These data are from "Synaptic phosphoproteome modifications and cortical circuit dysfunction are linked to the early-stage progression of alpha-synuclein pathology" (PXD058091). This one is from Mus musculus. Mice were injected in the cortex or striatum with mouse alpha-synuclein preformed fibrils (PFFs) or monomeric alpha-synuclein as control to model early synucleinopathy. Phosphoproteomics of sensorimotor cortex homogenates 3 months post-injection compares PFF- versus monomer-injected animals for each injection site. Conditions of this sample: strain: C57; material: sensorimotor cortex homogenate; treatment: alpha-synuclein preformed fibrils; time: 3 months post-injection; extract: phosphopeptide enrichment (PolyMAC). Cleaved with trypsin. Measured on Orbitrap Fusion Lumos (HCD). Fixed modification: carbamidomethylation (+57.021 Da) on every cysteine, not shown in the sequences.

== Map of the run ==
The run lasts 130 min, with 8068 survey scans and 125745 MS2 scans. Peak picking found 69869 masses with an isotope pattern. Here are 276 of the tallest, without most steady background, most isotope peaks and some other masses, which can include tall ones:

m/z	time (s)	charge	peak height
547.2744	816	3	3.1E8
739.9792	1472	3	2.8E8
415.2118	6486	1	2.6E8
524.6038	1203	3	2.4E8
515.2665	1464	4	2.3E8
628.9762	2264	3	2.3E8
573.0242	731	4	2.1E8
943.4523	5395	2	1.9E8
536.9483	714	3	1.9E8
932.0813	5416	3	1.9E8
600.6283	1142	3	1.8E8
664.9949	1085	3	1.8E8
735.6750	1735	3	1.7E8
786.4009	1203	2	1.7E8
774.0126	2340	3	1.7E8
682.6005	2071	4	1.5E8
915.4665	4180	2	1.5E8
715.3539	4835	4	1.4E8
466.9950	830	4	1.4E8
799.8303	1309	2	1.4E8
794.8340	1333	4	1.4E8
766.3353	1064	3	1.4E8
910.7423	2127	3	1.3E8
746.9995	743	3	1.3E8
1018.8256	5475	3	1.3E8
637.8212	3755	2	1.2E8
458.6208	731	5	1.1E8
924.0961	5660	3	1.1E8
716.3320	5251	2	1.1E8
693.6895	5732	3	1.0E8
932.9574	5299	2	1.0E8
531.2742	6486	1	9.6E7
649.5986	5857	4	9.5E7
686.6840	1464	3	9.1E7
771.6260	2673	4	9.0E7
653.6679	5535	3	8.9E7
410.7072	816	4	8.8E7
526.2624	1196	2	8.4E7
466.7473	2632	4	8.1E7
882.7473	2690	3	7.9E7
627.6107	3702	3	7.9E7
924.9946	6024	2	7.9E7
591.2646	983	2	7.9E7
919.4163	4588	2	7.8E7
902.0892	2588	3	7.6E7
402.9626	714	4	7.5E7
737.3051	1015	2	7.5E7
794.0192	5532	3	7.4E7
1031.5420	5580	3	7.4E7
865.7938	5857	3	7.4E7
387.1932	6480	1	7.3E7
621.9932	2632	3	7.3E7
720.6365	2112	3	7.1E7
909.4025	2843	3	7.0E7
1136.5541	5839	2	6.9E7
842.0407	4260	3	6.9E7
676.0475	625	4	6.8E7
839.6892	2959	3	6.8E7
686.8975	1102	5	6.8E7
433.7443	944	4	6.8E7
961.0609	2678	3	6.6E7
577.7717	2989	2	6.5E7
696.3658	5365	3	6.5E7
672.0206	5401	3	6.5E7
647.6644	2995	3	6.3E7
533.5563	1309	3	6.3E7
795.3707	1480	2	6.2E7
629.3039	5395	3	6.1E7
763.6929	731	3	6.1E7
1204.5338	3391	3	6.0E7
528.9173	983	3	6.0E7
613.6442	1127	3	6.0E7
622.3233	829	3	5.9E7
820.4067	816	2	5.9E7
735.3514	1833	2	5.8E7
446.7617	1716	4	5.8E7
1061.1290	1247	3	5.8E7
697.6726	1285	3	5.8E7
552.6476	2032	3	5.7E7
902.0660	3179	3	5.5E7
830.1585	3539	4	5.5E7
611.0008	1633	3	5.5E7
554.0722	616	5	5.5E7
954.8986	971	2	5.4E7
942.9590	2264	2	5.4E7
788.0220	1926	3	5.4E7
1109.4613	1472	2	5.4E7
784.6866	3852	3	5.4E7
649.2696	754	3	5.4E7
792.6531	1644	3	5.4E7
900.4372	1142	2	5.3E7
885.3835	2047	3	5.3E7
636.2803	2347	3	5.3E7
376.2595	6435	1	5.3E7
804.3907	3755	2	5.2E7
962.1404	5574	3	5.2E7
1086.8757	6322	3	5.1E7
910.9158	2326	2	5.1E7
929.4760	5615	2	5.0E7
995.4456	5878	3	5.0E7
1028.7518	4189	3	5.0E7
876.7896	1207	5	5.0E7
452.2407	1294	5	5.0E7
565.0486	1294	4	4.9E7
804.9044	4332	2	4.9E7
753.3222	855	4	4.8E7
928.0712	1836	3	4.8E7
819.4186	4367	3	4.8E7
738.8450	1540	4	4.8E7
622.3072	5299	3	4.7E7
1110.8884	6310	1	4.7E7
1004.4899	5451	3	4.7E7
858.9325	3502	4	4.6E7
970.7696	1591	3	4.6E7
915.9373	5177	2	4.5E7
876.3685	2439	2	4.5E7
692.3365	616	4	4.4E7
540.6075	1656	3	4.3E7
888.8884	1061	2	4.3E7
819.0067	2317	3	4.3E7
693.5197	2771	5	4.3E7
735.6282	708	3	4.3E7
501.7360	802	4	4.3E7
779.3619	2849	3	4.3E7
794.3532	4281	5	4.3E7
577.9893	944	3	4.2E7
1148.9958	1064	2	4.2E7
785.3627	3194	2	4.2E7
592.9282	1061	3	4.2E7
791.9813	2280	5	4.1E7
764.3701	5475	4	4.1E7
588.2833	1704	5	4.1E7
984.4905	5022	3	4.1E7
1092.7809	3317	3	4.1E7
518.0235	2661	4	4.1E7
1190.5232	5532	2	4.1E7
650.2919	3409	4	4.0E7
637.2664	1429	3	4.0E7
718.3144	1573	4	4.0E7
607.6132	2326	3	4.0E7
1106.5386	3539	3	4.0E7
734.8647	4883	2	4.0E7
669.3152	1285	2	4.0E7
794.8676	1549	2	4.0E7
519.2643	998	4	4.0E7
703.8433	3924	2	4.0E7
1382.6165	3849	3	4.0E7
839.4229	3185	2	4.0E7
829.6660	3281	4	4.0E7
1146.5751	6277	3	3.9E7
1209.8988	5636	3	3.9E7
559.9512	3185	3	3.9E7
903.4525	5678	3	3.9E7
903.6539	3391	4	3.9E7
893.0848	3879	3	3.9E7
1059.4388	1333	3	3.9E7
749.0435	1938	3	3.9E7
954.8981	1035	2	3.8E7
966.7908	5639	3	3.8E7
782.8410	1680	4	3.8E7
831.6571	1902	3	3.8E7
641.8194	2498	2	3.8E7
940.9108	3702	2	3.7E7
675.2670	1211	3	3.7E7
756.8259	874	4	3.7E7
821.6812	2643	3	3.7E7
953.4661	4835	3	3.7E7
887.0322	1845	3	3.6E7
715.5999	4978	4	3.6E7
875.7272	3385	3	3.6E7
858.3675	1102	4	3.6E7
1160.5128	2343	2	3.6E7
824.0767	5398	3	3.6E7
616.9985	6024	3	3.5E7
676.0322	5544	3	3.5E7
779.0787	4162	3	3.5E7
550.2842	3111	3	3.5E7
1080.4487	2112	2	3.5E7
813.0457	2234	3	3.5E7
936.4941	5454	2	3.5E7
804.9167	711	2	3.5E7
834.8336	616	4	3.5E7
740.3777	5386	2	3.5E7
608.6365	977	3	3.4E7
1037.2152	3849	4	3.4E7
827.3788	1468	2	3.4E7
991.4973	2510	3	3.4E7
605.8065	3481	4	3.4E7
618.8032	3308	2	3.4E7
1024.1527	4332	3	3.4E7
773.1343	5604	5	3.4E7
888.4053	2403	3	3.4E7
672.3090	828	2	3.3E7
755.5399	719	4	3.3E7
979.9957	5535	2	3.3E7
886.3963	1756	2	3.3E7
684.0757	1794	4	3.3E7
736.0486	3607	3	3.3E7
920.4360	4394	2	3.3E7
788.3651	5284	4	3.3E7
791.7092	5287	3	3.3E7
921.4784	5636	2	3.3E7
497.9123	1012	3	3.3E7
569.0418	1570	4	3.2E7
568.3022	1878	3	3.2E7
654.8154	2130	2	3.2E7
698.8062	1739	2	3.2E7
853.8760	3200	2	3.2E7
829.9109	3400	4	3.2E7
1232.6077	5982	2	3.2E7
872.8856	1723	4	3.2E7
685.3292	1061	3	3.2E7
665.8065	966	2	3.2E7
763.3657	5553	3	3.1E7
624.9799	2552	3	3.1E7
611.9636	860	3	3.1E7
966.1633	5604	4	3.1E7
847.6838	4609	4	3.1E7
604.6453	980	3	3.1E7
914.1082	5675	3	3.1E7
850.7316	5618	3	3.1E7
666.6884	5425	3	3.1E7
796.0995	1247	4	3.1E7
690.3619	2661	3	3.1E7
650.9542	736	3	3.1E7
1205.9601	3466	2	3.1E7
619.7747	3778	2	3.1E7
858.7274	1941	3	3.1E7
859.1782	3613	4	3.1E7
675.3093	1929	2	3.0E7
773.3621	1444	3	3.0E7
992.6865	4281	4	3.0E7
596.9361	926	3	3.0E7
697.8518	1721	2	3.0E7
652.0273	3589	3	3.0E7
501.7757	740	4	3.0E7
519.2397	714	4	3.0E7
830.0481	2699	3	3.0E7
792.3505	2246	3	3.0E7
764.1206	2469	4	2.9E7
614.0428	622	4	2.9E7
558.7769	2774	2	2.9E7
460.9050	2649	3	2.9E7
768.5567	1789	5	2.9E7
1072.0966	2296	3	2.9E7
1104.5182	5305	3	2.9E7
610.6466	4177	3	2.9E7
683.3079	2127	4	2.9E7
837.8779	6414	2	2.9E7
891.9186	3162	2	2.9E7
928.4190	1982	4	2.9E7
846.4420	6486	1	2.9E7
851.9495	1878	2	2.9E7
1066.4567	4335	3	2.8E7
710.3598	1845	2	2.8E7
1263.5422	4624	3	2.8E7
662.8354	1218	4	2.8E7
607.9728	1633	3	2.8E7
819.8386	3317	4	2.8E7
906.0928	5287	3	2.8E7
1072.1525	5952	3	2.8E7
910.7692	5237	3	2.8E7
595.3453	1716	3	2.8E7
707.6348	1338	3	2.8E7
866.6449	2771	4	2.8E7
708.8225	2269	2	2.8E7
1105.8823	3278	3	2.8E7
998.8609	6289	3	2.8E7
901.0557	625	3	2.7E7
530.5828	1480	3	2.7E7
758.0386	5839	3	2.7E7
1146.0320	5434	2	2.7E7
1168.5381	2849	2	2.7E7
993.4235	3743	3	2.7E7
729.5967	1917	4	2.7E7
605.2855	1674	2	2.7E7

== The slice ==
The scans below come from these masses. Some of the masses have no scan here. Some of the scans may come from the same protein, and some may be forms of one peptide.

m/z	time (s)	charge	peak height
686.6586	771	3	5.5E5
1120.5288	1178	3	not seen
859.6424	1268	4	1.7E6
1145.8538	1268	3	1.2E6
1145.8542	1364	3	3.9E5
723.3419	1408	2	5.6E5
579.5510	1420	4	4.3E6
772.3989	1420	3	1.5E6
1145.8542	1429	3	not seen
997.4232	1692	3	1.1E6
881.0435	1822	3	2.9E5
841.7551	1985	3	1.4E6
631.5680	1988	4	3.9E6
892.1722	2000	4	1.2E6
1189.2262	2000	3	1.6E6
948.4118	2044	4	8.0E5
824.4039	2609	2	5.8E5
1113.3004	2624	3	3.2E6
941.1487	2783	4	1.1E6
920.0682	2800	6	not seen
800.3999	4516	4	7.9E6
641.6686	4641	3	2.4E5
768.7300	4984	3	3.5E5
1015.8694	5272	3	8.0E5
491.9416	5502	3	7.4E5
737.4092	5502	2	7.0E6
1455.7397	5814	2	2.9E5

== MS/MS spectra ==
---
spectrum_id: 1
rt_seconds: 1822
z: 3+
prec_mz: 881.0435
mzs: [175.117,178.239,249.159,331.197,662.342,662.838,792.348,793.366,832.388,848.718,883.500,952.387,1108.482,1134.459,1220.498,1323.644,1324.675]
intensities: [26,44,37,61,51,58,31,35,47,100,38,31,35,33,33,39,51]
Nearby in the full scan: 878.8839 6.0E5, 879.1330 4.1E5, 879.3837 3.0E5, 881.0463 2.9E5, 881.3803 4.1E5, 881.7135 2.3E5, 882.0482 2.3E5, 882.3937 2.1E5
Peak annotations: 331.197 y3 +PSK, 249.159 b5^2, 883.500 b9, 1323.644 b13, 662.342 b13^2, 792.348 y8-H3PO4, 952.387 y9-H3PO4, 1220.498 y11-H3PO4, 662.838 b13^2 13C
Candidate: AVGRLEAVSHTSDMHCGYGDS(+79.97)PSK
Confidence in the match: 90%
Other contenders: -
Source protein: Adenylyl cyclase-associated protein 1 (Cap1, P40124)

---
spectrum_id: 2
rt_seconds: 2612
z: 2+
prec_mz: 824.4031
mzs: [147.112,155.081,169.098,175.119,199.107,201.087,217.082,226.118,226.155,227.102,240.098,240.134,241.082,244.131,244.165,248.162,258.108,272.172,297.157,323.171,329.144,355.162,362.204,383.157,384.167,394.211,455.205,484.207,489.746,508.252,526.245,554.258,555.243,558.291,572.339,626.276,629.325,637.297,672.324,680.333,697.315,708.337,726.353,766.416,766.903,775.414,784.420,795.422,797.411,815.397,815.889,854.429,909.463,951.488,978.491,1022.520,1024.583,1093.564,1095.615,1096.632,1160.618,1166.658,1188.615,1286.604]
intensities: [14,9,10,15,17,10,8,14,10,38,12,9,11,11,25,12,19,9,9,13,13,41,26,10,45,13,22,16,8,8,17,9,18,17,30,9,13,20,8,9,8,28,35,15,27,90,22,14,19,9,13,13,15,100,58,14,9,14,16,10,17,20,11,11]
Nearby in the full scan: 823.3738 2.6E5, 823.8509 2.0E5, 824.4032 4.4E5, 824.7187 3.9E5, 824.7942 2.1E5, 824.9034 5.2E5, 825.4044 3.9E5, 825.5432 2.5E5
Peak annotations: 147.112 y1 +K, 244.165 y2 +P, 558.291 y6, 629.325 y7 +A, 797.411 y9 +PA, 854.429 y10 +G, 951.488 y11 +P, 1022.520 y12 +A, 1093.564 y13 +A, 227.102 b2 +PE, 355.162 b3 +Q, 484.207 b4 +E, 555.243 b5 +A, 626.276 b6 +A, 697.315 b7 +A, 226.155 y2-H2O, 199.107 a2, 815.397 precursor-H2O^2, 815.889 precursor-NH3^2, 226.118 int APG, 240.098 int GEA-H2O, 240.134 int AAP, 258.108 int GEA, 297.157 int AAPG, 323.171 int APGP, 329.144 int QEA, 394.211 int PGPAA
Candidate: PEQEAAAPGPAAGGEAPK
Confidence in the match: 99%
Other contenders: -
Source protein: Brain acid soluble protein 1 (Basp1, Q91XV3)

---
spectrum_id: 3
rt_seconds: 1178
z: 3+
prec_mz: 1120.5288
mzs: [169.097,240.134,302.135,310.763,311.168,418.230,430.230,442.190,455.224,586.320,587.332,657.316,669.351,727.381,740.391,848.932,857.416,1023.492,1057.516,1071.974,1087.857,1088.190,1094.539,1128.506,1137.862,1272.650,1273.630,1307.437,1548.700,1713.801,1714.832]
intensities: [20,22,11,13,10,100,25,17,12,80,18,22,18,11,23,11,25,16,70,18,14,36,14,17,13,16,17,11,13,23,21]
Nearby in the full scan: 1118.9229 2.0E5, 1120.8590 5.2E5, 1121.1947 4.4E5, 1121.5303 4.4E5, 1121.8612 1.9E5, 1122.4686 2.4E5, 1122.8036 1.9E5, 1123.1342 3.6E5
Peak annotations: 418.230 y4, 586.320 y6 +PA, 1057.516 y11, 1272.650 y13 +SK, 1713.801 y18, 857.416 y18^2, 430.230 b4, 669.351 b7 +PAA, 740.391 b8 +A, 1023.492 b11 +GPE, 1094.539 b12 +A, 1087.857 precursor-H3PO4^3, 169.097 int AP, 240.134 int APA, 302.135 int TEA, 311.168 int APAA, 442.190 int PAASD, 1088.190 precursor-H3PO4^3 13C
Candidate: KTEAPAAAGPEAKS(+79.97)DAAPAASDSKPSSAEPAPSSK
Confidence in the match: 85%
Other contenders: -
Source protein: Brain acid soluble protein 1 (Basp1, Q91XV3)

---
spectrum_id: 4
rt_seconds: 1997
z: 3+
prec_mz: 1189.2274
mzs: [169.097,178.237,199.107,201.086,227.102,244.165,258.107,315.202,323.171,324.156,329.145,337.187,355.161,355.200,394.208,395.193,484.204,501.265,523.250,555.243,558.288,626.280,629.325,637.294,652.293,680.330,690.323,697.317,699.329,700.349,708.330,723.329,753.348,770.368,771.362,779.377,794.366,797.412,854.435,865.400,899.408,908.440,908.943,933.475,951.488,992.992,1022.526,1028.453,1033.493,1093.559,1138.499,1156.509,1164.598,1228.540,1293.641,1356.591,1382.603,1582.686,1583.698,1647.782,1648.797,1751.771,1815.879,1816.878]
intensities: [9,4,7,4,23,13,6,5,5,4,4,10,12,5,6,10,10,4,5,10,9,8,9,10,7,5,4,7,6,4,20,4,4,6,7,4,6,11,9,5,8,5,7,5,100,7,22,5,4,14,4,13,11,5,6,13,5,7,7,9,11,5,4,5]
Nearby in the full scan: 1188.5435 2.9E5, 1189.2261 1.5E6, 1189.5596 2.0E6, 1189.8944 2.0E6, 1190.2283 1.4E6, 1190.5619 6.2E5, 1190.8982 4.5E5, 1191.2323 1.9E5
Compared with scan 2, this peptide measures about 1917.87 Da heavier. The peaks in common include that scan's y2, y6, y7, y9, y10, y11, y12 and y13.
Peak annotations: 244.165 y2 +PK, 315.202 y3 +A, 501.265 y5 +GE, 558.288 y6 +G, 629.325 y7 +A, 797.412 y9 +PA, 854.435 y10 +G, 951.488 y11 +P, 1022.526 y12 +A, 1093.559 y13 +A, 1164.598 y14 +A, 1293.641 y15 +E, 1647.782 y18 +PEQ, 1815.879 y20 +PA, 908.440 y20^2, 201.086 b2 +AE, 899.408 b9, 1228.540 b12 +AEE, 1356.591 b13 +Q, 1582.686 b15 +PE, 933.475 y11-H2O, 169.097 int PA, 199.107 int EP-CO, 227.102 int EP, 258.107 int EQ, 323.171 int APGP, 324.156 int PEP, 329.145 int QEA, 337.187 int PAPA, 355.161 int EQP, 355.200 int PEK, 394.208 int PGPAA, 395.193 int PEPA, 484.204 int EEQP, 523.250 int PAPEQ, 555.243 int PEQEA, 626.280 int PEQEAA, 652.293 int PAPEQE, 908.943 y20^2 13C, 1583.698 b15 13C, 1648.797 y18 13C, 1816.878 y20 13C
Candidate: AEPEKSEGAAEEQPEPAPAPEQEAAAPGPAAGGEAPK
Confidence in the match: 98%
Other contenders: -
Source protein: Brain acid soluble protein 1 (Basp1, Q91XV3)

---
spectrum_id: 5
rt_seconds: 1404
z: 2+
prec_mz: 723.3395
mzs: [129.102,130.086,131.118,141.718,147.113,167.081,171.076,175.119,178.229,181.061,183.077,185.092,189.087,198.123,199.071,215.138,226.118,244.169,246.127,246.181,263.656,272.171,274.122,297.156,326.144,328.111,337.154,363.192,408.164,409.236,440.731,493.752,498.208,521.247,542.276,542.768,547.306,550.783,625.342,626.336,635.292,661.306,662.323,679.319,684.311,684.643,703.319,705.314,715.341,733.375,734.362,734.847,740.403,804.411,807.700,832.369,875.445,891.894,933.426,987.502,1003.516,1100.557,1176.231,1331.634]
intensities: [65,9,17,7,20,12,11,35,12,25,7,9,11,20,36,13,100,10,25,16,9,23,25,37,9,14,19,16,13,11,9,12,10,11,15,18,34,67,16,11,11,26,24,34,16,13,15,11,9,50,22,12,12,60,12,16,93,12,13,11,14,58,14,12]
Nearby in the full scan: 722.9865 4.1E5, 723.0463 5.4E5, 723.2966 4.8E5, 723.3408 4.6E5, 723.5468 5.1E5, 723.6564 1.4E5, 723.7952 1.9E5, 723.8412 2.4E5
Peak annotations: 147.113 y1 +K, 246.181 y2 +V, 547.306 y5 +ATE, 733.375 y7 +AD, 804.411 y8 +A, 875.445 y9 +A, 1003.516 y10 +Q, 1100.557 y11 +P, 550.783 y11^2, 129.102 y1-H2O, 130.086 y1-NH3, 542.276 y11-NH3^2, 199.071 b2-H2O, 328.111 b3-H2O, 189.087 a2, 297.156 int PQA
Candidate: ESEPQAAADATEVK
Confidence in the match: 99%
Other contenders: -
Source protein: Brain acid soluble protein 1 (Basp1, Q91XV3)

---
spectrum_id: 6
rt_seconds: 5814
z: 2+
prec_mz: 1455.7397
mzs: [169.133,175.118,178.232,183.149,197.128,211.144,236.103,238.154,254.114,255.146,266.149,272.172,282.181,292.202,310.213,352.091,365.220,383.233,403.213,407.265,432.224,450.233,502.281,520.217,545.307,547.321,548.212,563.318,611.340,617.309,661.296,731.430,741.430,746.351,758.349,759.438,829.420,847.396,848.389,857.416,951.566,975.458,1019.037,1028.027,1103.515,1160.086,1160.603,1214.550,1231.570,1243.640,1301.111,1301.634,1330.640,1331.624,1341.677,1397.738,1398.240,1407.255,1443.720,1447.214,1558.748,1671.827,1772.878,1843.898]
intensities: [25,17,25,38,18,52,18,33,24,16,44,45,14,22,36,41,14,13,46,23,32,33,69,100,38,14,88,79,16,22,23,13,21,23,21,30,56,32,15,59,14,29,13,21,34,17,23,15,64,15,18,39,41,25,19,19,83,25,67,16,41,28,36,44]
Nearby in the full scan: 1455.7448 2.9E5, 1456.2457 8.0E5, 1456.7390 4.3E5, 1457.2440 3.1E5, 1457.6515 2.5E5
Peak annotations: 175.118 y1 +R, 272.172 y2 +P, 403.213 y3 +M, 502.281 y4 +V, 617.309 y5 +D, 746.351 y6 +E, 847.396 y7 +T, 975.458 y8 +Q, 1103.515 y9 +Q, 1231.570 y10 +Q, 1330.640 y11 +V, 1443.720 y12 +L, 1558.748 y13 +D, 1671.827 y14 +I, 1772.878 y15 +T, 1843.898 y16 +A, 211.144 b2 +IP, 310.213 b3 +V, 407.265 b4 +P, 661.296 b6 +SS(+79.97), 758.349 b7 +P, 857.416 b8 +V, 255.146 y2-NH3, 1214.550 y10-NH3, 1341.677 y24-H2O^2, 292.202 b3-H2O, 563.318 b6-H3PO4, 759.438 b8-H3PO4, 183.149 a2, 829.420 a8, 1447.214 precursor-NH3^2, 169.133 int PV-CO, 197.128 int PV, 282.181 int PIA, 352.091 int PSS(+79.97), 548.212 int PVPSS(+79.97), 611.340 int PIATID
Candidate: IPVPSS(+79.97)PVPIATIDLVQQQTEDVMPR
Confidence in the match: 80%
Other contenders: IPVPS(+79.97)SPVPIATIDLVQQQTEDVMPR - 20%
Source protein: Major facilitator superfamily domain-containing protein 6 (Mfsd6, Q8CBH5)

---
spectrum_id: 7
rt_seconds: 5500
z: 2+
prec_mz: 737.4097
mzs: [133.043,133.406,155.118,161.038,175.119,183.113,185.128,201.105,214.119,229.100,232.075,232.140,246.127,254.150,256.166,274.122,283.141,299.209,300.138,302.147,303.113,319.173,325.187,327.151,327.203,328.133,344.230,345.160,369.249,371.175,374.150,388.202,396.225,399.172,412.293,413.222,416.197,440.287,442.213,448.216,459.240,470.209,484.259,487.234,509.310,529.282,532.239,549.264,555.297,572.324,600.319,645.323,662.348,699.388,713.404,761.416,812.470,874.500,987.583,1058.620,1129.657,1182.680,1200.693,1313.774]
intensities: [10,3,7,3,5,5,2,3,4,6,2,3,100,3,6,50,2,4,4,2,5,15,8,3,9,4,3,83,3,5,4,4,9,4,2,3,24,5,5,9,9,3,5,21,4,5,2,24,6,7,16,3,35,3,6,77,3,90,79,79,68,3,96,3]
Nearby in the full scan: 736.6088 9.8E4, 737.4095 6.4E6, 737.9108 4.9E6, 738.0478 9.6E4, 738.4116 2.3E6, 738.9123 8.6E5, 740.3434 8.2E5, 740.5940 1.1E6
Peak annotations: 175.119 y1 +R, 232.140 y2 +G, 319.173 y3 +S, 448.216 y4 +E, 549.264 y5 +T, 662.348 y6 +L, 761.416 y7 +V, 874.500 y8 +I, 987.583 y9 +L, 1058.620 y10 +A, 1129.657 y11 +A, 1200.693 y12 +A, 1313.774 y13 +L, 274.122 b2 +CL, 345.160 b3 +A, 416.197 b4 +A, 487.234 b5 +A, 600.319 b6 +L, 713.404 b7 +I, 812.470 b8 +V, 302.147 y3-NH3, 532.239 y5-NH3, 645.323 y6-NH3, 1182.680 y12-H2O, 327.151 b3-H2O, 133.043 a1, 246.127 a2, 388.202 a4, 459.240 a5, 572.324 a6, 185.128 int LA, 214.119 int AAA, 256.166 int LAA, 327.203 int LAAA, 369.249 int AALI
Candidate: CLAAALIVLTESGR
Confidence in the match: 99%
Other contenders: -
Source protein: a variant or close relative of Pyruvate kinase PKM (Pkm, P52480)

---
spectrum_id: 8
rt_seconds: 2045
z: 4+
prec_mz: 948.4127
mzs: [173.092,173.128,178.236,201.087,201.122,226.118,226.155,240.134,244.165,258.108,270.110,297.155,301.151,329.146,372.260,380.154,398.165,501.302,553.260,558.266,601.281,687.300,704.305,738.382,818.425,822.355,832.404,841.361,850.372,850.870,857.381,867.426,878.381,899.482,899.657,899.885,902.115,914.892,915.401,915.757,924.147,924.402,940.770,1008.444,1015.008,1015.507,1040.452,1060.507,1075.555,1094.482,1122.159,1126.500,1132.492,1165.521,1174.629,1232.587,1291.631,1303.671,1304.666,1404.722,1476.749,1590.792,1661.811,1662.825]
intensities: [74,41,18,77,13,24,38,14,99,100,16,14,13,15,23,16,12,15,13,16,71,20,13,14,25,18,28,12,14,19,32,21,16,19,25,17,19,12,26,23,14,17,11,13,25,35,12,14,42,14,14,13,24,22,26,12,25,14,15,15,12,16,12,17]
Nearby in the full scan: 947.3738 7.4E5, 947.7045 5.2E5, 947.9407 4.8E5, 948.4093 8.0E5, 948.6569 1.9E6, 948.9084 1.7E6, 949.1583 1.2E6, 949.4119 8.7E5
Peak annotations: 244.165 y2 +PK, 372.260 y3 +K, 501.302 y4 +E, 818.425 y7 +STE, 1075.555 y9 +KE, 1174.629 y10 +V, 1303.671 y11 +E, 1404.722 y12 +T, 738.382 y13^2 +A, 1590.792 y14 +D, 1661.811 y15 +A, 1015.008 y19^2, 201.087 b2 +AE, 258.108 b3 +G, 329.146 b4 +A, 226.155 y2-H2O, 173.092 a2, 301.151 a4, 297.155 int PQA, 1015.507 y19^2 13C, 1304.666 y11 13C, 1662.825 y15 13C
Candidate: AEGAGTEEEGT(+79.97)PKES(+79.97)EPQAAADATEVKESTEEKPK
Confidence in the match: 50%
Other contenders: AEGAGT(+79.97)EEEGT(+79.97)PKESEPQAAADATEVKESTEEKPK - 30%; AEGAGT(+79.97)EEEGTPKES(+79.97)EPQAAADATEVKESTEEKPK - 10%
Source protein: Brain acid soluble protein 1 (Basp1, Q91XV3)

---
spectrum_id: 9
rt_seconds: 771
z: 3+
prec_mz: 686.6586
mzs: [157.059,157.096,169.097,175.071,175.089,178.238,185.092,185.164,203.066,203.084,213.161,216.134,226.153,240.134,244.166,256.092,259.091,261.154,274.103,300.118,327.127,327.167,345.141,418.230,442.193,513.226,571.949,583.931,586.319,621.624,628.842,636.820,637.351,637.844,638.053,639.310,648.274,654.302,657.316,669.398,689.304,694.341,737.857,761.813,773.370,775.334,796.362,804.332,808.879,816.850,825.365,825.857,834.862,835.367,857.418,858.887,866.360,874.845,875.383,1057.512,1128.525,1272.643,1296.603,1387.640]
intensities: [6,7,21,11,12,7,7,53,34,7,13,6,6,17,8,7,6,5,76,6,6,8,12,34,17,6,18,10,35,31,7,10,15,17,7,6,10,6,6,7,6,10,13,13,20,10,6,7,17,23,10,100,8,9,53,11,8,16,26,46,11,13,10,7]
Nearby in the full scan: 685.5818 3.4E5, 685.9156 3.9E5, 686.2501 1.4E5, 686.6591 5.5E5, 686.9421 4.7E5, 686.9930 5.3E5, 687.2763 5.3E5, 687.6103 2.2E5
Against scan 3, this peptide measures about 1301.61 Da lighter. The peaks in common include that scan's y4, y6, y11, y13 and y18^2.
Peak annotations: 418.230 y4, 586.319 y6 +PA, 1057.512 y11, 1272.643 y13 +SK, 636.820 y13^2, 694.341 y14^2 +D, 737.857 y15^2 +S, 773.370 y16^2 +A, 808.879 y17^2 +A, 857.418 y18^2 +P, 203.066 b2 +SD, 274.103 b3 +A, 345.141 b4 +A, 442.193 b5 +P, 513.226 b6 +A, 216.134 y2-H2O, 256.092 b3-H2O, 327.127 b4-H2O, 175.071 a2, 157.096 int PS-CO, 169.097 int AP, 185.092 int PS, 226.153 int KP, 240.134 int AAP, 327.167 int PAAS
Candidate: SDAAPAASDSKPSSAEPAPSSK
Confidence in the match: 99%
Other contenders: -
Source protein: Brain acid soluble protein 1 (Basp1, Q91XV3)

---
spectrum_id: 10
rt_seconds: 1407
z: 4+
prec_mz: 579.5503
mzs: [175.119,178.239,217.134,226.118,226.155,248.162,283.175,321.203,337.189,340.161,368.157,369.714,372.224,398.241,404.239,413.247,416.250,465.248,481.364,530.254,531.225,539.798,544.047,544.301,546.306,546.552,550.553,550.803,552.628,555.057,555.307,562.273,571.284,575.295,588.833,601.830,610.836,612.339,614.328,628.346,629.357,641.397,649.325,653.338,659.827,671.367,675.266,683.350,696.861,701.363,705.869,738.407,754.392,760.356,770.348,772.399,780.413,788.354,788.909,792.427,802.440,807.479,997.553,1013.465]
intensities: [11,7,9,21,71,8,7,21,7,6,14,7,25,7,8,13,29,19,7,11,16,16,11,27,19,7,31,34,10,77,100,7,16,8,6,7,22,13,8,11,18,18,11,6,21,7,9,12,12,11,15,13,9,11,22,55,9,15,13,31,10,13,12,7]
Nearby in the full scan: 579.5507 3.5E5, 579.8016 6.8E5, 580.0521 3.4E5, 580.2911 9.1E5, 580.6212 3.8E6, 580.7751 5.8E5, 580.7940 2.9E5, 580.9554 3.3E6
Peak annotations: 248.162 y2 +TK, 416.250 y4 +PA, 641.397 y6 +PK, 321.203 y6^2, 413.247 y8^2 +PS, 659.827 y12^2, 649.325 y18^3, 614.328 b6, 701.363 b7 +S, 772.399 b8 +A, 997.553 b10 +PK, 398.241 y4-H2O, 807.479 y8-H2O, 404.239 y8-H2O^2, 610.836 y12-H3PO4^2, 802.440 y16-H3PO4^2, 683.350 b7-H2O, 754.392 b8-H2O, 696.861 b14-H3PO4^2, 788.909 b16-H3PO4^2, 555.057 precursor-H3PO4^4, 575.295 precursor-NH3^4, 283.175 int GPK, 628.346 int PKPFSA, 555.307 precursor-H3PO4^4 13C
Candidate: SGPKPFSAPKPQTS(+79.97)PSPKPATK
Confidence in the match: 60%
Other contenders: SGPKPFSAPKPQTSPS(+79.97)PKPATK - 20%; SGPKPFSAPKPQT(+79.97)SPSPKPATK - 5%
Source protein: Adenylyl cyclase-associated protein 1 (Cap1, P40124)

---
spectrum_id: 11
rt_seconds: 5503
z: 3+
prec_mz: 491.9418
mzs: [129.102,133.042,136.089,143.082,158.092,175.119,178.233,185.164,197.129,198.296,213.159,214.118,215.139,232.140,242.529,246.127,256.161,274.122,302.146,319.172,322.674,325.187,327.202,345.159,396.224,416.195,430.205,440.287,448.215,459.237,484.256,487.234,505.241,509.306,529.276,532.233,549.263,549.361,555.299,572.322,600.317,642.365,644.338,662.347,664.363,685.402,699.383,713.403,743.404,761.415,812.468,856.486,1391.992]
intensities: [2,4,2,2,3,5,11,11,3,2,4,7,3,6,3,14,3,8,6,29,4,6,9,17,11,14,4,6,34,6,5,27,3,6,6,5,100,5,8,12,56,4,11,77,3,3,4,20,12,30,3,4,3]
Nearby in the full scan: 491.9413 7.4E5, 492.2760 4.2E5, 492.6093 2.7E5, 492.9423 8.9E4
The same neutral mass as scan 7, in a different charge state and at about the same time. The peaks in common include scan 7's b8, y1, y2, y3, y4, y5, y6 and y7.
Peak annotations: 175.119 y1 +R, 232.140 y2 +G, 319.172 y3 +S, 448.215 y4 +E, 549.263 y5 +T, 662.347 y6 +L, 761.415 y7 +V, 274.122 b2 +CL, 345.159 b3 +A, 416.195 b4 +A, 487.234 b5 +A, 600.317 b6 +L, 713.403 b7 +I, 812.468 b8 +V, 158.092 y1-NH3, 302.146 y3-NH3, 430.205 y4-H2O, 532.233 y5-NH3, 644.338 y6-H2O, 322.674 y6-H2O^2, 743.404 y7-H2O, 856.486 y8-H2O, 133.042 a1, 246.127 a2, 459.237 a5, 572.322 a6, 685.402 a7, 143.082 int AA, 185.164 int IV-CO, 197.129 int LT-H2O, 213.159 int IV, 214.118 int AAA, 215.139 int LT, 327.202 int LAAA
Candidate: CLAAALIVLTESGR
Confidence in the match: 99%
Other contenders: -
Source protein: a variant or close relative of Pyruvate kinase PKM (Pkm, P52480)

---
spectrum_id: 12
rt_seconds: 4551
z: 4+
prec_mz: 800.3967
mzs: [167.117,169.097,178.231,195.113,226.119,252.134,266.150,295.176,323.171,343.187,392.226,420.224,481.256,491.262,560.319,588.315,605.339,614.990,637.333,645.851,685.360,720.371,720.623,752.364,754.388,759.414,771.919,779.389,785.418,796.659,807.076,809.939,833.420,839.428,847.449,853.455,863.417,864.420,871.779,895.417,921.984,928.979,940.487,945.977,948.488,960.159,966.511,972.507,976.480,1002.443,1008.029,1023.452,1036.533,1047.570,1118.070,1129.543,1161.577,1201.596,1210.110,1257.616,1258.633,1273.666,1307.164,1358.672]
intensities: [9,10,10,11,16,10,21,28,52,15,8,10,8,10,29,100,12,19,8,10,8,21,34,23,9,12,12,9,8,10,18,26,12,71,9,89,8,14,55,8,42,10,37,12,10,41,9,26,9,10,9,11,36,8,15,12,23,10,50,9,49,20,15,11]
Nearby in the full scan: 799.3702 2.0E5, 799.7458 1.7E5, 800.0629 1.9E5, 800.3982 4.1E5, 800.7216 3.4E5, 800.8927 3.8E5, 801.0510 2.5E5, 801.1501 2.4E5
Peak annotations: 266.150 y6^2, 588.315 y7 +G, 343.187 y8^2 +P
Candidate: GGGGT(+79.97)DLGPPAPPRPRNGYQPHRPPGGGGGKR selected as M+1
Confidence in the match: 35%
Other contenders: -

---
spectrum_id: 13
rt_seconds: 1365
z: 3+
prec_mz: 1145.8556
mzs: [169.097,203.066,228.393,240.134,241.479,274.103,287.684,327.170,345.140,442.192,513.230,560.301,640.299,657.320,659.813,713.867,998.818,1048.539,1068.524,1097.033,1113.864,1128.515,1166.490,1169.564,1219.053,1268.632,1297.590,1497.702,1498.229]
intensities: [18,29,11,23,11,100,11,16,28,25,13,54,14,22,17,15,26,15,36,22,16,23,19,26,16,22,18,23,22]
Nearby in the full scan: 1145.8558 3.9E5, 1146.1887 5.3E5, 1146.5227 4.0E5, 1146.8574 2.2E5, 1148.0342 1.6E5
Against scan 9, the neutral mass is about 1377.59 Da heavier. Recurring here: scan 9's b2, b3, b4, b5 and b6.
Peak annotations: 560.301 y6, 203.066 b2 +SD, 274.103 b3 +A, 345.140 b4 +A, 442.192 b5 +P, 513.230 b6 +A, 1068.524 y12-H3PO4, 713.867 y15-H3PO4^2, 169.097 int AP, 240.134 int AAP
Candidate: SDAAPAASDSKPSSAEPAPSSKETPAAS(+79.97)EAPSSAAK
Confidence in the match: 85%
Other contenders: -
Source protein: Brain acid soluble protein 1 (Basp1, Q91XV3)

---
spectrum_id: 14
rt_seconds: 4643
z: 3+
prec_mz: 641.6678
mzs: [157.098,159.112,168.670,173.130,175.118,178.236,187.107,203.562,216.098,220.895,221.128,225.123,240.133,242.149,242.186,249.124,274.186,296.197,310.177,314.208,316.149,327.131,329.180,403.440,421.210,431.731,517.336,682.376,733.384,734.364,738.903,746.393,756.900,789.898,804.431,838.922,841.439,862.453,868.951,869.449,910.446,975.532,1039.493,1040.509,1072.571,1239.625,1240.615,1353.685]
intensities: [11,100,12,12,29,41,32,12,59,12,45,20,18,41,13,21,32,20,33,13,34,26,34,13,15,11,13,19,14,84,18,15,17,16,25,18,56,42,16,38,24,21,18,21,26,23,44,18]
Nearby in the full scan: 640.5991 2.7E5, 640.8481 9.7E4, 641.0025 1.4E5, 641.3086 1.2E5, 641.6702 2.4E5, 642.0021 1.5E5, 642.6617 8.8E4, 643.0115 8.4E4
Peak annotations: 175.118 y1 +R, 734.364 y7, 862.453 y8 +K, 431.731 y8^2, 975.532 y9 +I, 682.376 y12^2 +KEM, 738.903 y13^2 +L, 804.431 y14^2 +M, 868.951 y15^2 +E, 187.107 b2 +SV, 316.149 b3 +E, 789.898 b14^2, 159.112 a2
Candidate: SVEMLKEMIKSGMNVAR
Confidence in the match: 99%
Other contenders: -
Source protein: Pyruvate kinase PKM (Pkm, P52480)

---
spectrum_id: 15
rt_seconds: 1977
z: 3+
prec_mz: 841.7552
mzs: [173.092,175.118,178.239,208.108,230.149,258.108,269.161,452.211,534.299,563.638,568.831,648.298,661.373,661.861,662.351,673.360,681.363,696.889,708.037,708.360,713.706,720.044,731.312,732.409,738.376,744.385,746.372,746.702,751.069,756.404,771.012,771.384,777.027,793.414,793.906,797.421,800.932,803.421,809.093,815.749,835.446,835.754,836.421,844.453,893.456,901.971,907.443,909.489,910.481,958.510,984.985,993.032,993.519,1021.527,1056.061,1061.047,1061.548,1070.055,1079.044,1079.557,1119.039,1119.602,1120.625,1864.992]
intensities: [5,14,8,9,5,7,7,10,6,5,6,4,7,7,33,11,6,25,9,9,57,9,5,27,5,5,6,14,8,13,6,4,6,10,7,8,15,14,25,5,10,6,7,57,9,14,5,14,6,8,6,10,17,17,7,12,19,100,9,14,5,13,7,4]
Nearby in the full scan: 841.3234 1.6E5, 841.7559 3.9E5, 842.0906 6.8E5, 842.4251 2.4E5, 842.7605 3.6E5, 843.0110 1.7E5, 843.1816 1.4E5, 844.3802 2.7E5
Peak annotations: 175.118 y1 +R, 673.360 y6, 568.831 y10^2, 661.373 y12^2 +GQ, 696.889 y13^2 +A, 732.409 y14^2 +A, 800.932 y15^2 +H, 844.453 y16^2 +S, 901.971 y17^2 +D, 958.510 y18^2 +L, 1119.039 y21^2 +PGS(+79.97), 909.489 y8-NH3, 835.446 y16-H2O^2, 893.456 y17-NH3^2, 993.032 y19-H3PO4^2, 1021.527 y20-H3PO4^2, 1070.055 y21-H3PO4^2, 269.161 b3-H2O, 738.376 b8-H3PO4, 809.093 precursor-H3PO4^3, 835.754 precursor-H2O^3, 230.149 int TK
Candidate: GTKPGS(+79.97)LDSHAAGQPLPRPSVSQR
Confidence in the match: 99%
Other contenders: -
Source protein: 1-phosphatidylinositol 4,5-bisphosphate phosphodiesterase eta-2 (Plch2, A2AP18)

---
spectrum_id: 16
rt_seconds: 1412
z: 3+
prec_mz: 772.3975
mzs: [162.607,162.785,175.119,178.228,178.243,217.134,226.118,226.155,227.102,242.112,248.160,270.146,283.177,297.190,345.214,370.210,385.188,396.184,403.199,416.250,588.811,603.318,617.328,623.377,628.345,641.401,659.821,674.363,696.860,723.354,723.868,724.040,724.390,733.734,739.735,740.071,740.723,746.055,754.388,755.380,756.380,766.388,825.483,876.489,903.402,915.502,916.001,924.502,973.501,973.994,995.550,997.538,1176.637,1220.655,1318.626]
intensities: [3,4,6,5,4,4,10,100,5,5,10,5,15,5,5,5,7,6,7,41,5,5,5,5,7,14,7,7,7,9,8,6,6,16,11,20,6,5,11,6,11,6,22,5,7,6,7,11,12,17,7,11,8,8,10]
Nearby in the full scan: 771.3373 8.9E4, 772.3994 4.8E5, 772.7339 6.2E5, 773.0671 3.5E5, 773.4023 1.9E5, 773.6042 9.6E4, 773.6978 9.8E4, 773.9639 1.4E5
Peak annotations: 248.160 y2 +TK, 416.250 y4 +PA, 641.401 y6 +PK, 825.483 y8 +PS, 1318.626 y12, 659.821 y12^2, 723.868 y13^2 +K, 973.501 y18^2, 242.112 b3 +SGP, 370.210 b4 +K, 997.538 b10, 623.377 y6-H2O, 995.550 y10-H3PO4, 1220.655 y12-H3PO4, 924.502 y18-H3PO4^2, 754.388 b8-H2O, 755.380 b8-NH3, 603.318 b12-NH3^2, 696.860 b14-H3PO4^2, 739.735 precursor-H3PO4^3, 766.388 precursor-H2O^3, 270.146 int PAT, 283.177 int GPK, 297.190 int APK, 403.199 int PFSA, 628.345 int PKPFSA, 740.071 precursor-H3PO4^3 13C, 973.994 y18^2 13C
Candidate: SGPKPFSAPKPQTS(+79.97)PSPKPATK
Confidence in the match: 85%
Other contenders: SGPKPFSAPKPQT(+79.97)SPSPKPATK - 5%
Source protein: Adenylyl cyclase-associated protein 1 (Cap1, P40124)

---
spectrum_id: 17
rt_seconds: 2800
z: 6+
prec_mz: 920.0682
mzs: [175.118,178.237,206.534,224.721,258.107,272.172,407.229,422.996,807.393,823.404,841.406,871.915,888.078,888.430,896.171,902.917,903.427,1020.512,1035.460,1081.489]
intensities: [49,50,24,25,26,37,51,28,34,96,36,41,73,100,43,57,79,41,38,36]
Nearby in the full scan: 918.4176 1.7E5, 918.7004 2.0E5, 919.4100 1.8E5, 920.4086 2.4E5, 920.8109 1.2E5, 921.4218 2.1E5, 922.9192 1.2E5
Peak annotations: none made
Candidate: no reliable match

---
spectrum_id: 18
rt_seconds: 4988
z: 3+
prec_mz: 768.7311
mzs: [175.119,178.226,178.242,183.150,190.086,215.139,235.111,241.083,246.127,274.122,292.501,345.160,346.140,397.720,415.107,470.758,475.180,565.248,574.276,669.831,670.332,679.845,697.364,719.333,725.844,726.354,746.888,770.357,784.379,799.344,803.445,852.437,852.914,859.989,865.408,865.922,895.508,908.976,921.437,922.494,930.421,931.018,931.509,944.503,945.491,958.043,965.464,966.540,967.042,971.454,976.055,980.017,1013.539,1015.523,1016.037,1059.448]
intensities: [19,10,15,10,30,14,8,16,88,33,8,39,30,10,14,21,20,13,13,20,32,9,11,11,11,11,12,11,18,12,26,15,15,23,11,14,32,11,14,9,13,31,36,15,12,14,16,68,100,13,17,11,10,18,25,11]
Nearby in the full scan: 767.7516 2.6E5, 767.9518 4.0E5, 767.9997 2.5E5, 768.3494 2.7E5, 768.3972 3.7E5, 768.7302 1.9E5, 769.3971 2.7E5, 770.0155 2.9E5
Peak annotations: 175.119 y1 +R, 852.437 y15^2, 908.976 y16^2 +L, 944.503 y17^2 +A, 980.017 y18^2 +A, 1015.523 y19^2 +A, 274.122 b2 +CL, 345.160 b3 +A, 697.364 y13-H3PO4^2, 803.445 y15-H3PO4^2, 859.989 y16-H3PO4^2, 895.508 y17-H3PO4^2, 931.018 y18-H3PO4^2, 966.540 y19-H3PO4^2, 1016.037 b20-H3PO4^2, 246.127 a2, 215.139 int LT, 967.042 y19-H3PO4^2 13C
Candidate: CLAAALIVLTESGRS(+79.97)AHQVAR selected as M+1
Confidence in the match: 45%
Other contenders: CLAAALIVLTES(+79.97)GRSAHQVAR selected as M+1 - 30%; CLAAALIVLT(+79.97)ESGRSAHQVAR selected as M+1 - 15%
Source protein: a variant or close relative of Pyruvate kinase PKM (Pkm, P52480)

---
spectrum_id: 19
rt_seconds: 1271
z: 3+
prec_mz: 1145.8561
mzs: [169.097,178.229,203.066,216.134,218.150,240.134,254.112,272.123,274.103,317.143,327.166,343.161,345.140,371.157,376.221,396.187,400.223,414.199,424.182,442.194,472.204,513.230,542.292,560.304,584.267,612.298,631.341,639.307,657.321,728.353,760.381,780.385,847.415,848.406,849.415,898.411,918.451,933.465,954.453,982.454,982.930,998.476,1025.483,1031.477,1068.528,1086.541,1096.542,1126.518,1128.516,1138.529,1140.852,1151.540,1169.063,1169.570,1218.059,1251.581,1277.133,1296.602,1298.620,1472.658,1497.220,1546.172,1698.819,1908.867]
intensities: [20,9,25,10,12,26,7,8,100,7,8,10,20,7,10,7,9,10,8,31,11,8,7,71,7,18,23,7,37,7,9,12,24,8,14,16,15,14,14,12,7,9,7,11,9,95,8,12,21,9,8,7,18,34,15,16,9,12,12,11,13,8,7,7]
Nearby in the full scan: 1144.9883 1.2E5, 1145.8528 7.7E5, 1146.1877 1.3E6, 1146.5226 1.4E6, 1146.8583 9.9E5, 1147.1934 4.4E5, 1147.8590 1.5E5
Same precursor as scan 13, but 2 min earlier. A modification may sit on another residue here, which would move the fragments between the two sites. Shared peaks include that scan's b2, b3, b4, b5, b6 and y6.
Peak annotations: 218.150 y2 +AK, 376.221 y4 +SA, 560.304 y6 +PS, 631.341 y7 +A, 760.381 y8 +E, 847.415 y9 +S, 918.451 y10 +A, 1086.541 y12 +PA, 898.411 y18^2, 982.454 y20^2 +PA, 1218.059 y25^2, 203.066 b2 +SD, 274.103 b3 +A, 345.140 b4 +A, 442.194 b5 +P, 513.230 b6 +A, 584.267 b7 +A, 1472.658 b16, 542.292 y6-H2O, 1068.528 y12-H2O, 1169.570 y13-H3PO4, 1298.620 y14-H3PO4, 849.415 y18-H3PO4^2, 933.465 y20-H3PO4^2, 1169.063 y25-H3PO4^2, 1497.220 y32-H3PO4^2, 424.182 b5-H2O, 1126.518 b24-H3PO4^2, 317.143 a4, 414.199 a5, 169.097 int AP, 216.134 int SK, 240.134 int AAP, 254.112 int PSS-H2O, 272.123 int PSS, 327.166 int PAAS, 343.161 int PSSA, 472.204 int PSSAE
Candidate: SDAAPAASDSKPSSAEPAPSSKET(+79.97)PAASEAPSSAAK
Confidence in the match: 95%
Other contenders: -
Source protein: Brain acid soluble protein 1 (Basp1, Q91XV3)

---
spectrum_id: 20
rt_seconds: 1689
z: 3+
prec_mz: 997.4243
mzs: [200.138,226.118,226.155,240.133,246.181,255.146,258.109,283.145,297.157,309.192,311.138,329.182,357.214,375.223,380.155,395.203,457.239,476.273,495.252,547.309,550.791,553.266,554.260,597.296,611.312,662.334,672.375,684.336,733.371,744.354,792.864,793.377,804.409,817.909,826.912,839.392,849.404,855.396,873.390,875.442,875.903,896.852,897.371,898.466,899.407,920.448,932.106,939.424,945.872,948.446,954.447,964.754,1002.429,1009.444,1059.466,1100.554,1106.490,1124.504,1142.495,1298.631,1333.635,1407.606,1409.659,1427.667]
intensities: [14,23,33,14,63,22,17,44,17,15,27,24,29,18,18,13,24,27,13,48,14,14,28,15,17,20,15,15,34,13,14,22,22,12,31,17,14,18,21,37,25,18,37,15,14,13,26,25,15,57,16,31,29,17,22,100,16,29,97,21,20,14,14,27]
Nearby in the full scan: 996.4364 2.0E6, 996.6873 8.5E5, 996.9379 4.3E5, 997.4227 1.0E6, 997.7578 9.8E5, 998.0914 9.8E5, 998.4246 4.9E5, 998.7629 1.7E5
Relative to scan 5, this peptide measures about 1544.59 Da heavier. The peaks in common include that scan's y2, y5, y7, y8, y9, y11 and y11^2.
Peak annotations: 246.181 y2 +VK, 375.223 y3 +E, 476.273 y4 +T, 547.309 y5 +A, 662.334 y6 +D, 733.371 y7 +A, 804.409 y8 +A, 875.442 y9 +A, 1100.554 y11 +PQ, 550.791 y11^2, 875.903 y16^2, 200.138 b2 +KA, 329.182 b3 +E, 457.239 b5 +GA, 744.354 b8 +GTE, 873.390 b9 +E, 1002.429 b10 +E, 1059.466 b11 +G, 945.872 b17^2, 357.214 y3-H2O, 1298.631 y13-H3PO4, 1427.667 y14-H3PO4, 826.912 y16-H3PO4^2, 597.296 b7-H2O, 855.396 b9-H2O, 1142.495 b12-H3PO4, 684.336 b14-H3PO4^2, 896.852 b17-H3PO4^2, 964.754 precursor-H3PO4^3, 226.118 int PQ, 226.155 int PK, 258.109 int AEG, 297.157 int PQA, 554.260 int PQAAAD
Candidate: KAEGAGTEEEGT(+79.97)PKES(+79.97)EPQAAADATEVK
Confidence in the match: 99%
Other contenders: -
Source protein: Brain acid soluble protein 1 (Basp1, Q91XV3)

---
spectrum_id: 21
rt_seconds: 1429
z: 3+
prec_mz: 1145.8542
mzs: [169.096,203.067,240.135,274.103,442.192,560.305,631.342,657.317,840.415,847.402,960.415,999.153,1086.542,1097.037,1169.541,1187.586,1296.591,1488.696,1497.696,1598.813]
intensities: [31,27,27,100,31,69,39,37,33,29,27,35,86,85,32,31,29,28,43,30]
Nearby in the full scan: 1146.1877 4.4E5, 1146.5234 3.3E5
Peak annotations: 560.305 y6, 631.342 y7 +A, 847.402 y9 +SE, 1086.542 y12 +PAA, 1187.586 y13 +T, 1169.541 y24^2, 1497.696 y31^2, 203.067 b2 +SD, 274.103 b3 +A, 442.192 b5 +AP, 1488.696 y31-H2O^2, 169.096 int AP, 240.135 int AAP
Candidate: SDAAPAASDSKPSSAEPAPSS(+79.97)KETPAASEAPSSAAK
Confidence in the match: 15%
Other contenders: SDAAPAASDSKPSSAEPAPS(+79.97)SKETPAASEAPSSAAK - 15%; SDAAPAASDSKPSS(+79.97)AEPAPSSKETPAASEAPSSAAK - 15%; SDAAPAASDSKPS(+79.97)SAEPAPSSKETPAASEAPSSAAK - 15%
Source protein: Brain acid soluble protein 1 (Basp1, Q91XV3), if the peptide is right

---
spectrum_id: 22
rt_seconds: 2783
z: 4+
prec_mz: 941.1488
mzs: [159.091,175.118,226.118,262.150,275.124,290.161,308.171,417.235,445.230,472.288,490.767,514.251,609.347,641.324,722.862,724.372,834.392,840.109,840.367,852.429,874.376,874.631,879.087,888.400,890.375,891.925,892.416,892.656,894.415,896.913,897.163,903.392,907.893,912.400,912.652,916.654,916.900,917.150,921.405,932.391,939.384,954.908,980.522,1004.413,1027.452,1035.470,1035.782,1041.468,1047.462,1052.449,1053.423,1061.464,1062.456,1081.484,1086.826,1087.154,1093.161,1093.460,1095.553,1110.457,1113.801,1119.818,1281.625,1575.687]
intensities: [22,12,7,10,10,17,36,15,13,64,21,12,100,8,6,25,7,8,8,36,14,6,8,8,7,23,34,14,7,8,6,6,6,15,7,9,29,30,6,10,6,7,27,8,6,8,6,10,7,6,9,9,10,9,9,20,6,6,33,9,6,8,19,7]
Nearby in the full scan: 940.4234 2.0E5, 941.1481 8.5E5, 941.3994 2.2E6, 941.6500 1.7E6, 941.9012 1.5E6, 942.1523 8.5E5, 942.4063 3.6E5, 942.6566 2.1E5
Peak annotations: 175.118 y1 +R, 262.150 y2 +S, 472.288 y4 +PI, 609.347 y5 +H, 724.372 y6 +D, 852.429 y7 +Q, 980.522 y8 +K, 490.767 y8^2, 1095.553 y9 +D, 1281.625 y10 +W, 641.324 y10^2, 308.171 b3 +IGH, 445.230 b4 +H, 290.161 b3-H2O, 514.251 b5-H2O, 932.391 b9-H3PO4, 1053.423 b19-H3PO4^2, 1110.457 b20-H3PO4^2, 417.235 a4, 916.654 precursor-H3PO4^4, 275.124 int HH, 159.091 W immonium, 916.900 precursor-H3PO4^4 13C, 917.150 precursor-H3PO4^4 13C2
Candidate: IGHHSTS(+79.97)DDSSAYRS(+79.97)VDEVNYWDKQDHPISR
Confidence in the match: 15%
Other contenders: IGHHSTS(+79.97)DDS(+79.97)SAYRSVDEVNYWDKQDHPISR - 10%; IGHHSTS(+79.97)DDSS(+79.97)AYRSVDEVNYWDKQDHPISR - 10%; IGHHSTSDDS(+79.97)SAYRS(+79.97)VDEVNYWDKQDHPISR - 5%
Source protein: 2-oxoisovalerate dehydrogenase subunit alpha, mitochondrial (Bckdha, P50136), if the peptide is right

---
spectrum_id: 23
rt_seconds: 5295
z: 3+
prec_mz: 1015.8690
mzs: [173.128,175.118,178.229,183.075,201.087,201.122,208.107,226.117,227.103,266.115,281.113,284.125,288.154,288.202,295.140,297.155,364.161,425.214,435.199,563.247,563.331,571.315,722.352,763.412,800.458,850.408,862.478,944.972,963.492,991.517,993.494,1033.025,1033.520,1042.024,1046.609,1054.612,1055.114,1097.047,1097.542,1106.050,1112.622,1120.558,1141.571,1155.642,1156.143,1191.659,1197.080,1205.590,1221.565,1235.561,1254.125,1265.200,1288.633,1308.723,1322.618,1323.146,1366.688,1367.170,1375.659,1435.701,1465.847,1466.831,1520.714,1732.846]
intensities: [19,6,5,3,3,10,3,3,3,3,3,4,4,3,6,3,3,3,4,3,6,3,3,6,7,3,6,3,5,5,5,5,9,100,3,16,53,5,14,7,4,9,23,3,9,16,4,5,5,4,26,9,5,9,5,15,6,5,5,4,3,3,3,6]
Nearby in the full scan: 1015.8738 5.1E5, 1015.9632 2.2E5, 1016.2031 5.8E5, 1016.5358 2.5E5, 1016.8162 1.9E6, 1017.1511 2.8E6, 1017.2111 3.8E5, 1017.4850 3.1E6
Peak annotations: 175.118 y1 +R, 288.202 y2 +I, 571.315 y5 +GPE, 800.458 y7 +TK, 1465.847 y14, 1054.612 y19^2, 1155.642 y21^2 +SD, 201.087 b2 +EA, 183.075 b2-H2O, 284.125 b3-H2O
Candidate: EATESFASDPILYRPVAVALDTKGPEIR
Confidence in the match: 90%
Other contenders: -
Source protein: Pyruvate kinase PKM (Pkm, P52480)

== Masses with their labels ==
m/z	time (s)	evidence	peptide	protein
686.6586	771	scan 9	SDAAPAASDSKPSSAEPAPSSK	Basp1
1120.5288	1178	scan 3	KTEAPAAAGPEAKS(+79.97)DAAPAASDSKPSSAEPAPSSK	Basp1
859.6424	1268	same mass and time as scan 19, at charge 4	SDAAPAASDSKPSSAEPAPSSKET(+79.97)PAASEAPSSAAK	Basp1
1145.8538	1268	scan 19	SDAAPAASDSKPSSAEPAPSSKET(+79.97)PAASEAPSSAAK	Basp1
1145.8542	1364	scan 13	SDAAPAASDSKPSSAEPAPSSKETPAAS(+79.97)EAPSSAAK	Basp1
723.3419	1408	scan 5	ESEPQAAADATEVK	Basp1
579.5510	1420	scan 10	SGPKPFSAPKPQTS(+79.97)PSPKPATK (site uncertain)	Cap1
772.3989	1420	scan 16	SGPKPFSAPKPQTS(+79.97)PSPKPATK (site uncertain)	Cap1
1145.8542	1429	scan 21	SDAAPAASDSKPSSAEPAPSS(+79.97)KETPAASEAPSSAAK (only a guess)	Basp1, if the peptide is right
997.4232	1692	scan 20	KAEGAGTEEEGT(+79.97)PKES(+79.97)EPQAAADATEVK	Basp1
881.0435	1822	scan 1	AVGRLEAVSHTSDMHCGYGDS(+79.97)PSK	Cap1
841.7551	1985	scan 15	GTKPGS(+79.97)LDSHAAGQPLPRPSVSQR	Plch2
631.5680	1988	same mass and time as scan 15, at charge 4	GTKPGS(+79.97)LDSHAAGQPLPRPSVSQR	Plch2
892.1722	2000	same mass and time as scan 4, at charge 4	AEPEKSEGAAEEQPEPAPAPEQEAAAPGPAAGGEAPK	Basp1
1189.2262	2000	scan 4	AEPEKSEGAAEEQPEPAPAPEQEAAAPGPAAGGEAPK	Basp1
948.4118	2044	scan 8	AEGAGTEEEGT(+79.97)PKES(+79.97)EPQAAADATEVKESTEEKPK (site uncertain)	Basp1
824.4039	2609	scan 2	PEQEAAAPGPAAGGEAPK	Basp1
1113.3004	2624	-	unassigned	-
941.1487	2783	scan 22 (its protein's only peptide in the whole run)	IGHHSTS(+79.97)DDSSAYRS(+79.97)VDEVNYWDKQDHPISR (only a guess)	Bckdha, if the peptide is right (rests on one peptide)
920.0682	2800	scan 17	unassigned	-
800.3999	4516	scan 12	GGGGT(+79.97)DLGPPAPPRPRNGYQPHRPPGGGGGKR selected as M+1 (only a guess)	-
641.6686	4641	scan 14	SVEMLKEMIKSGMNVAR	Pkm
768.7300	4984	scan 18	CLAAALIVLTESGRS(+79.97)AHQVAR selected as M+1 (site uncertain)	a variant or close relative of Pkm
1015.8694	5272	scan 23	EATESFASDPILYRPVAVALDTKGPEIR	Pkm
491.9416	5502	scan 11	CLAAALIVLTESGR	a variant or close relative of Pkm
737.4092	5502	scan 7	CLAAALIVLTESGR	a variant or close relative of Pkm
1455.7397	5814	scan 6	IPVPSS(+79.97)PVPIATIDLVQQQTEDVMPR (site uncertain)	Mfsd6

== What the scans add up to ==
- Scans 1, 10 and 16: 2 peptides of Adenylyl cyclase-associated protein 1 (Cap1, P40124). These scans cover residues 14-37 and 294-315 of its 474 residues.
- Scans 2, 3, 4, 5, 8, 9, 13, 19 and 20: 8 peptides of Brain acid soluble protein 1 (Basp1, Q91XV3). These scans cover residues 25-60, 87-123 and 147-195 of its 226 residues. Scan 21 may belong here too.
- Scans 7, 11, 14, 18 and 23: 4 peptides of Pyruvate kinase PKM (Pkm, P52480) or of its close relatives.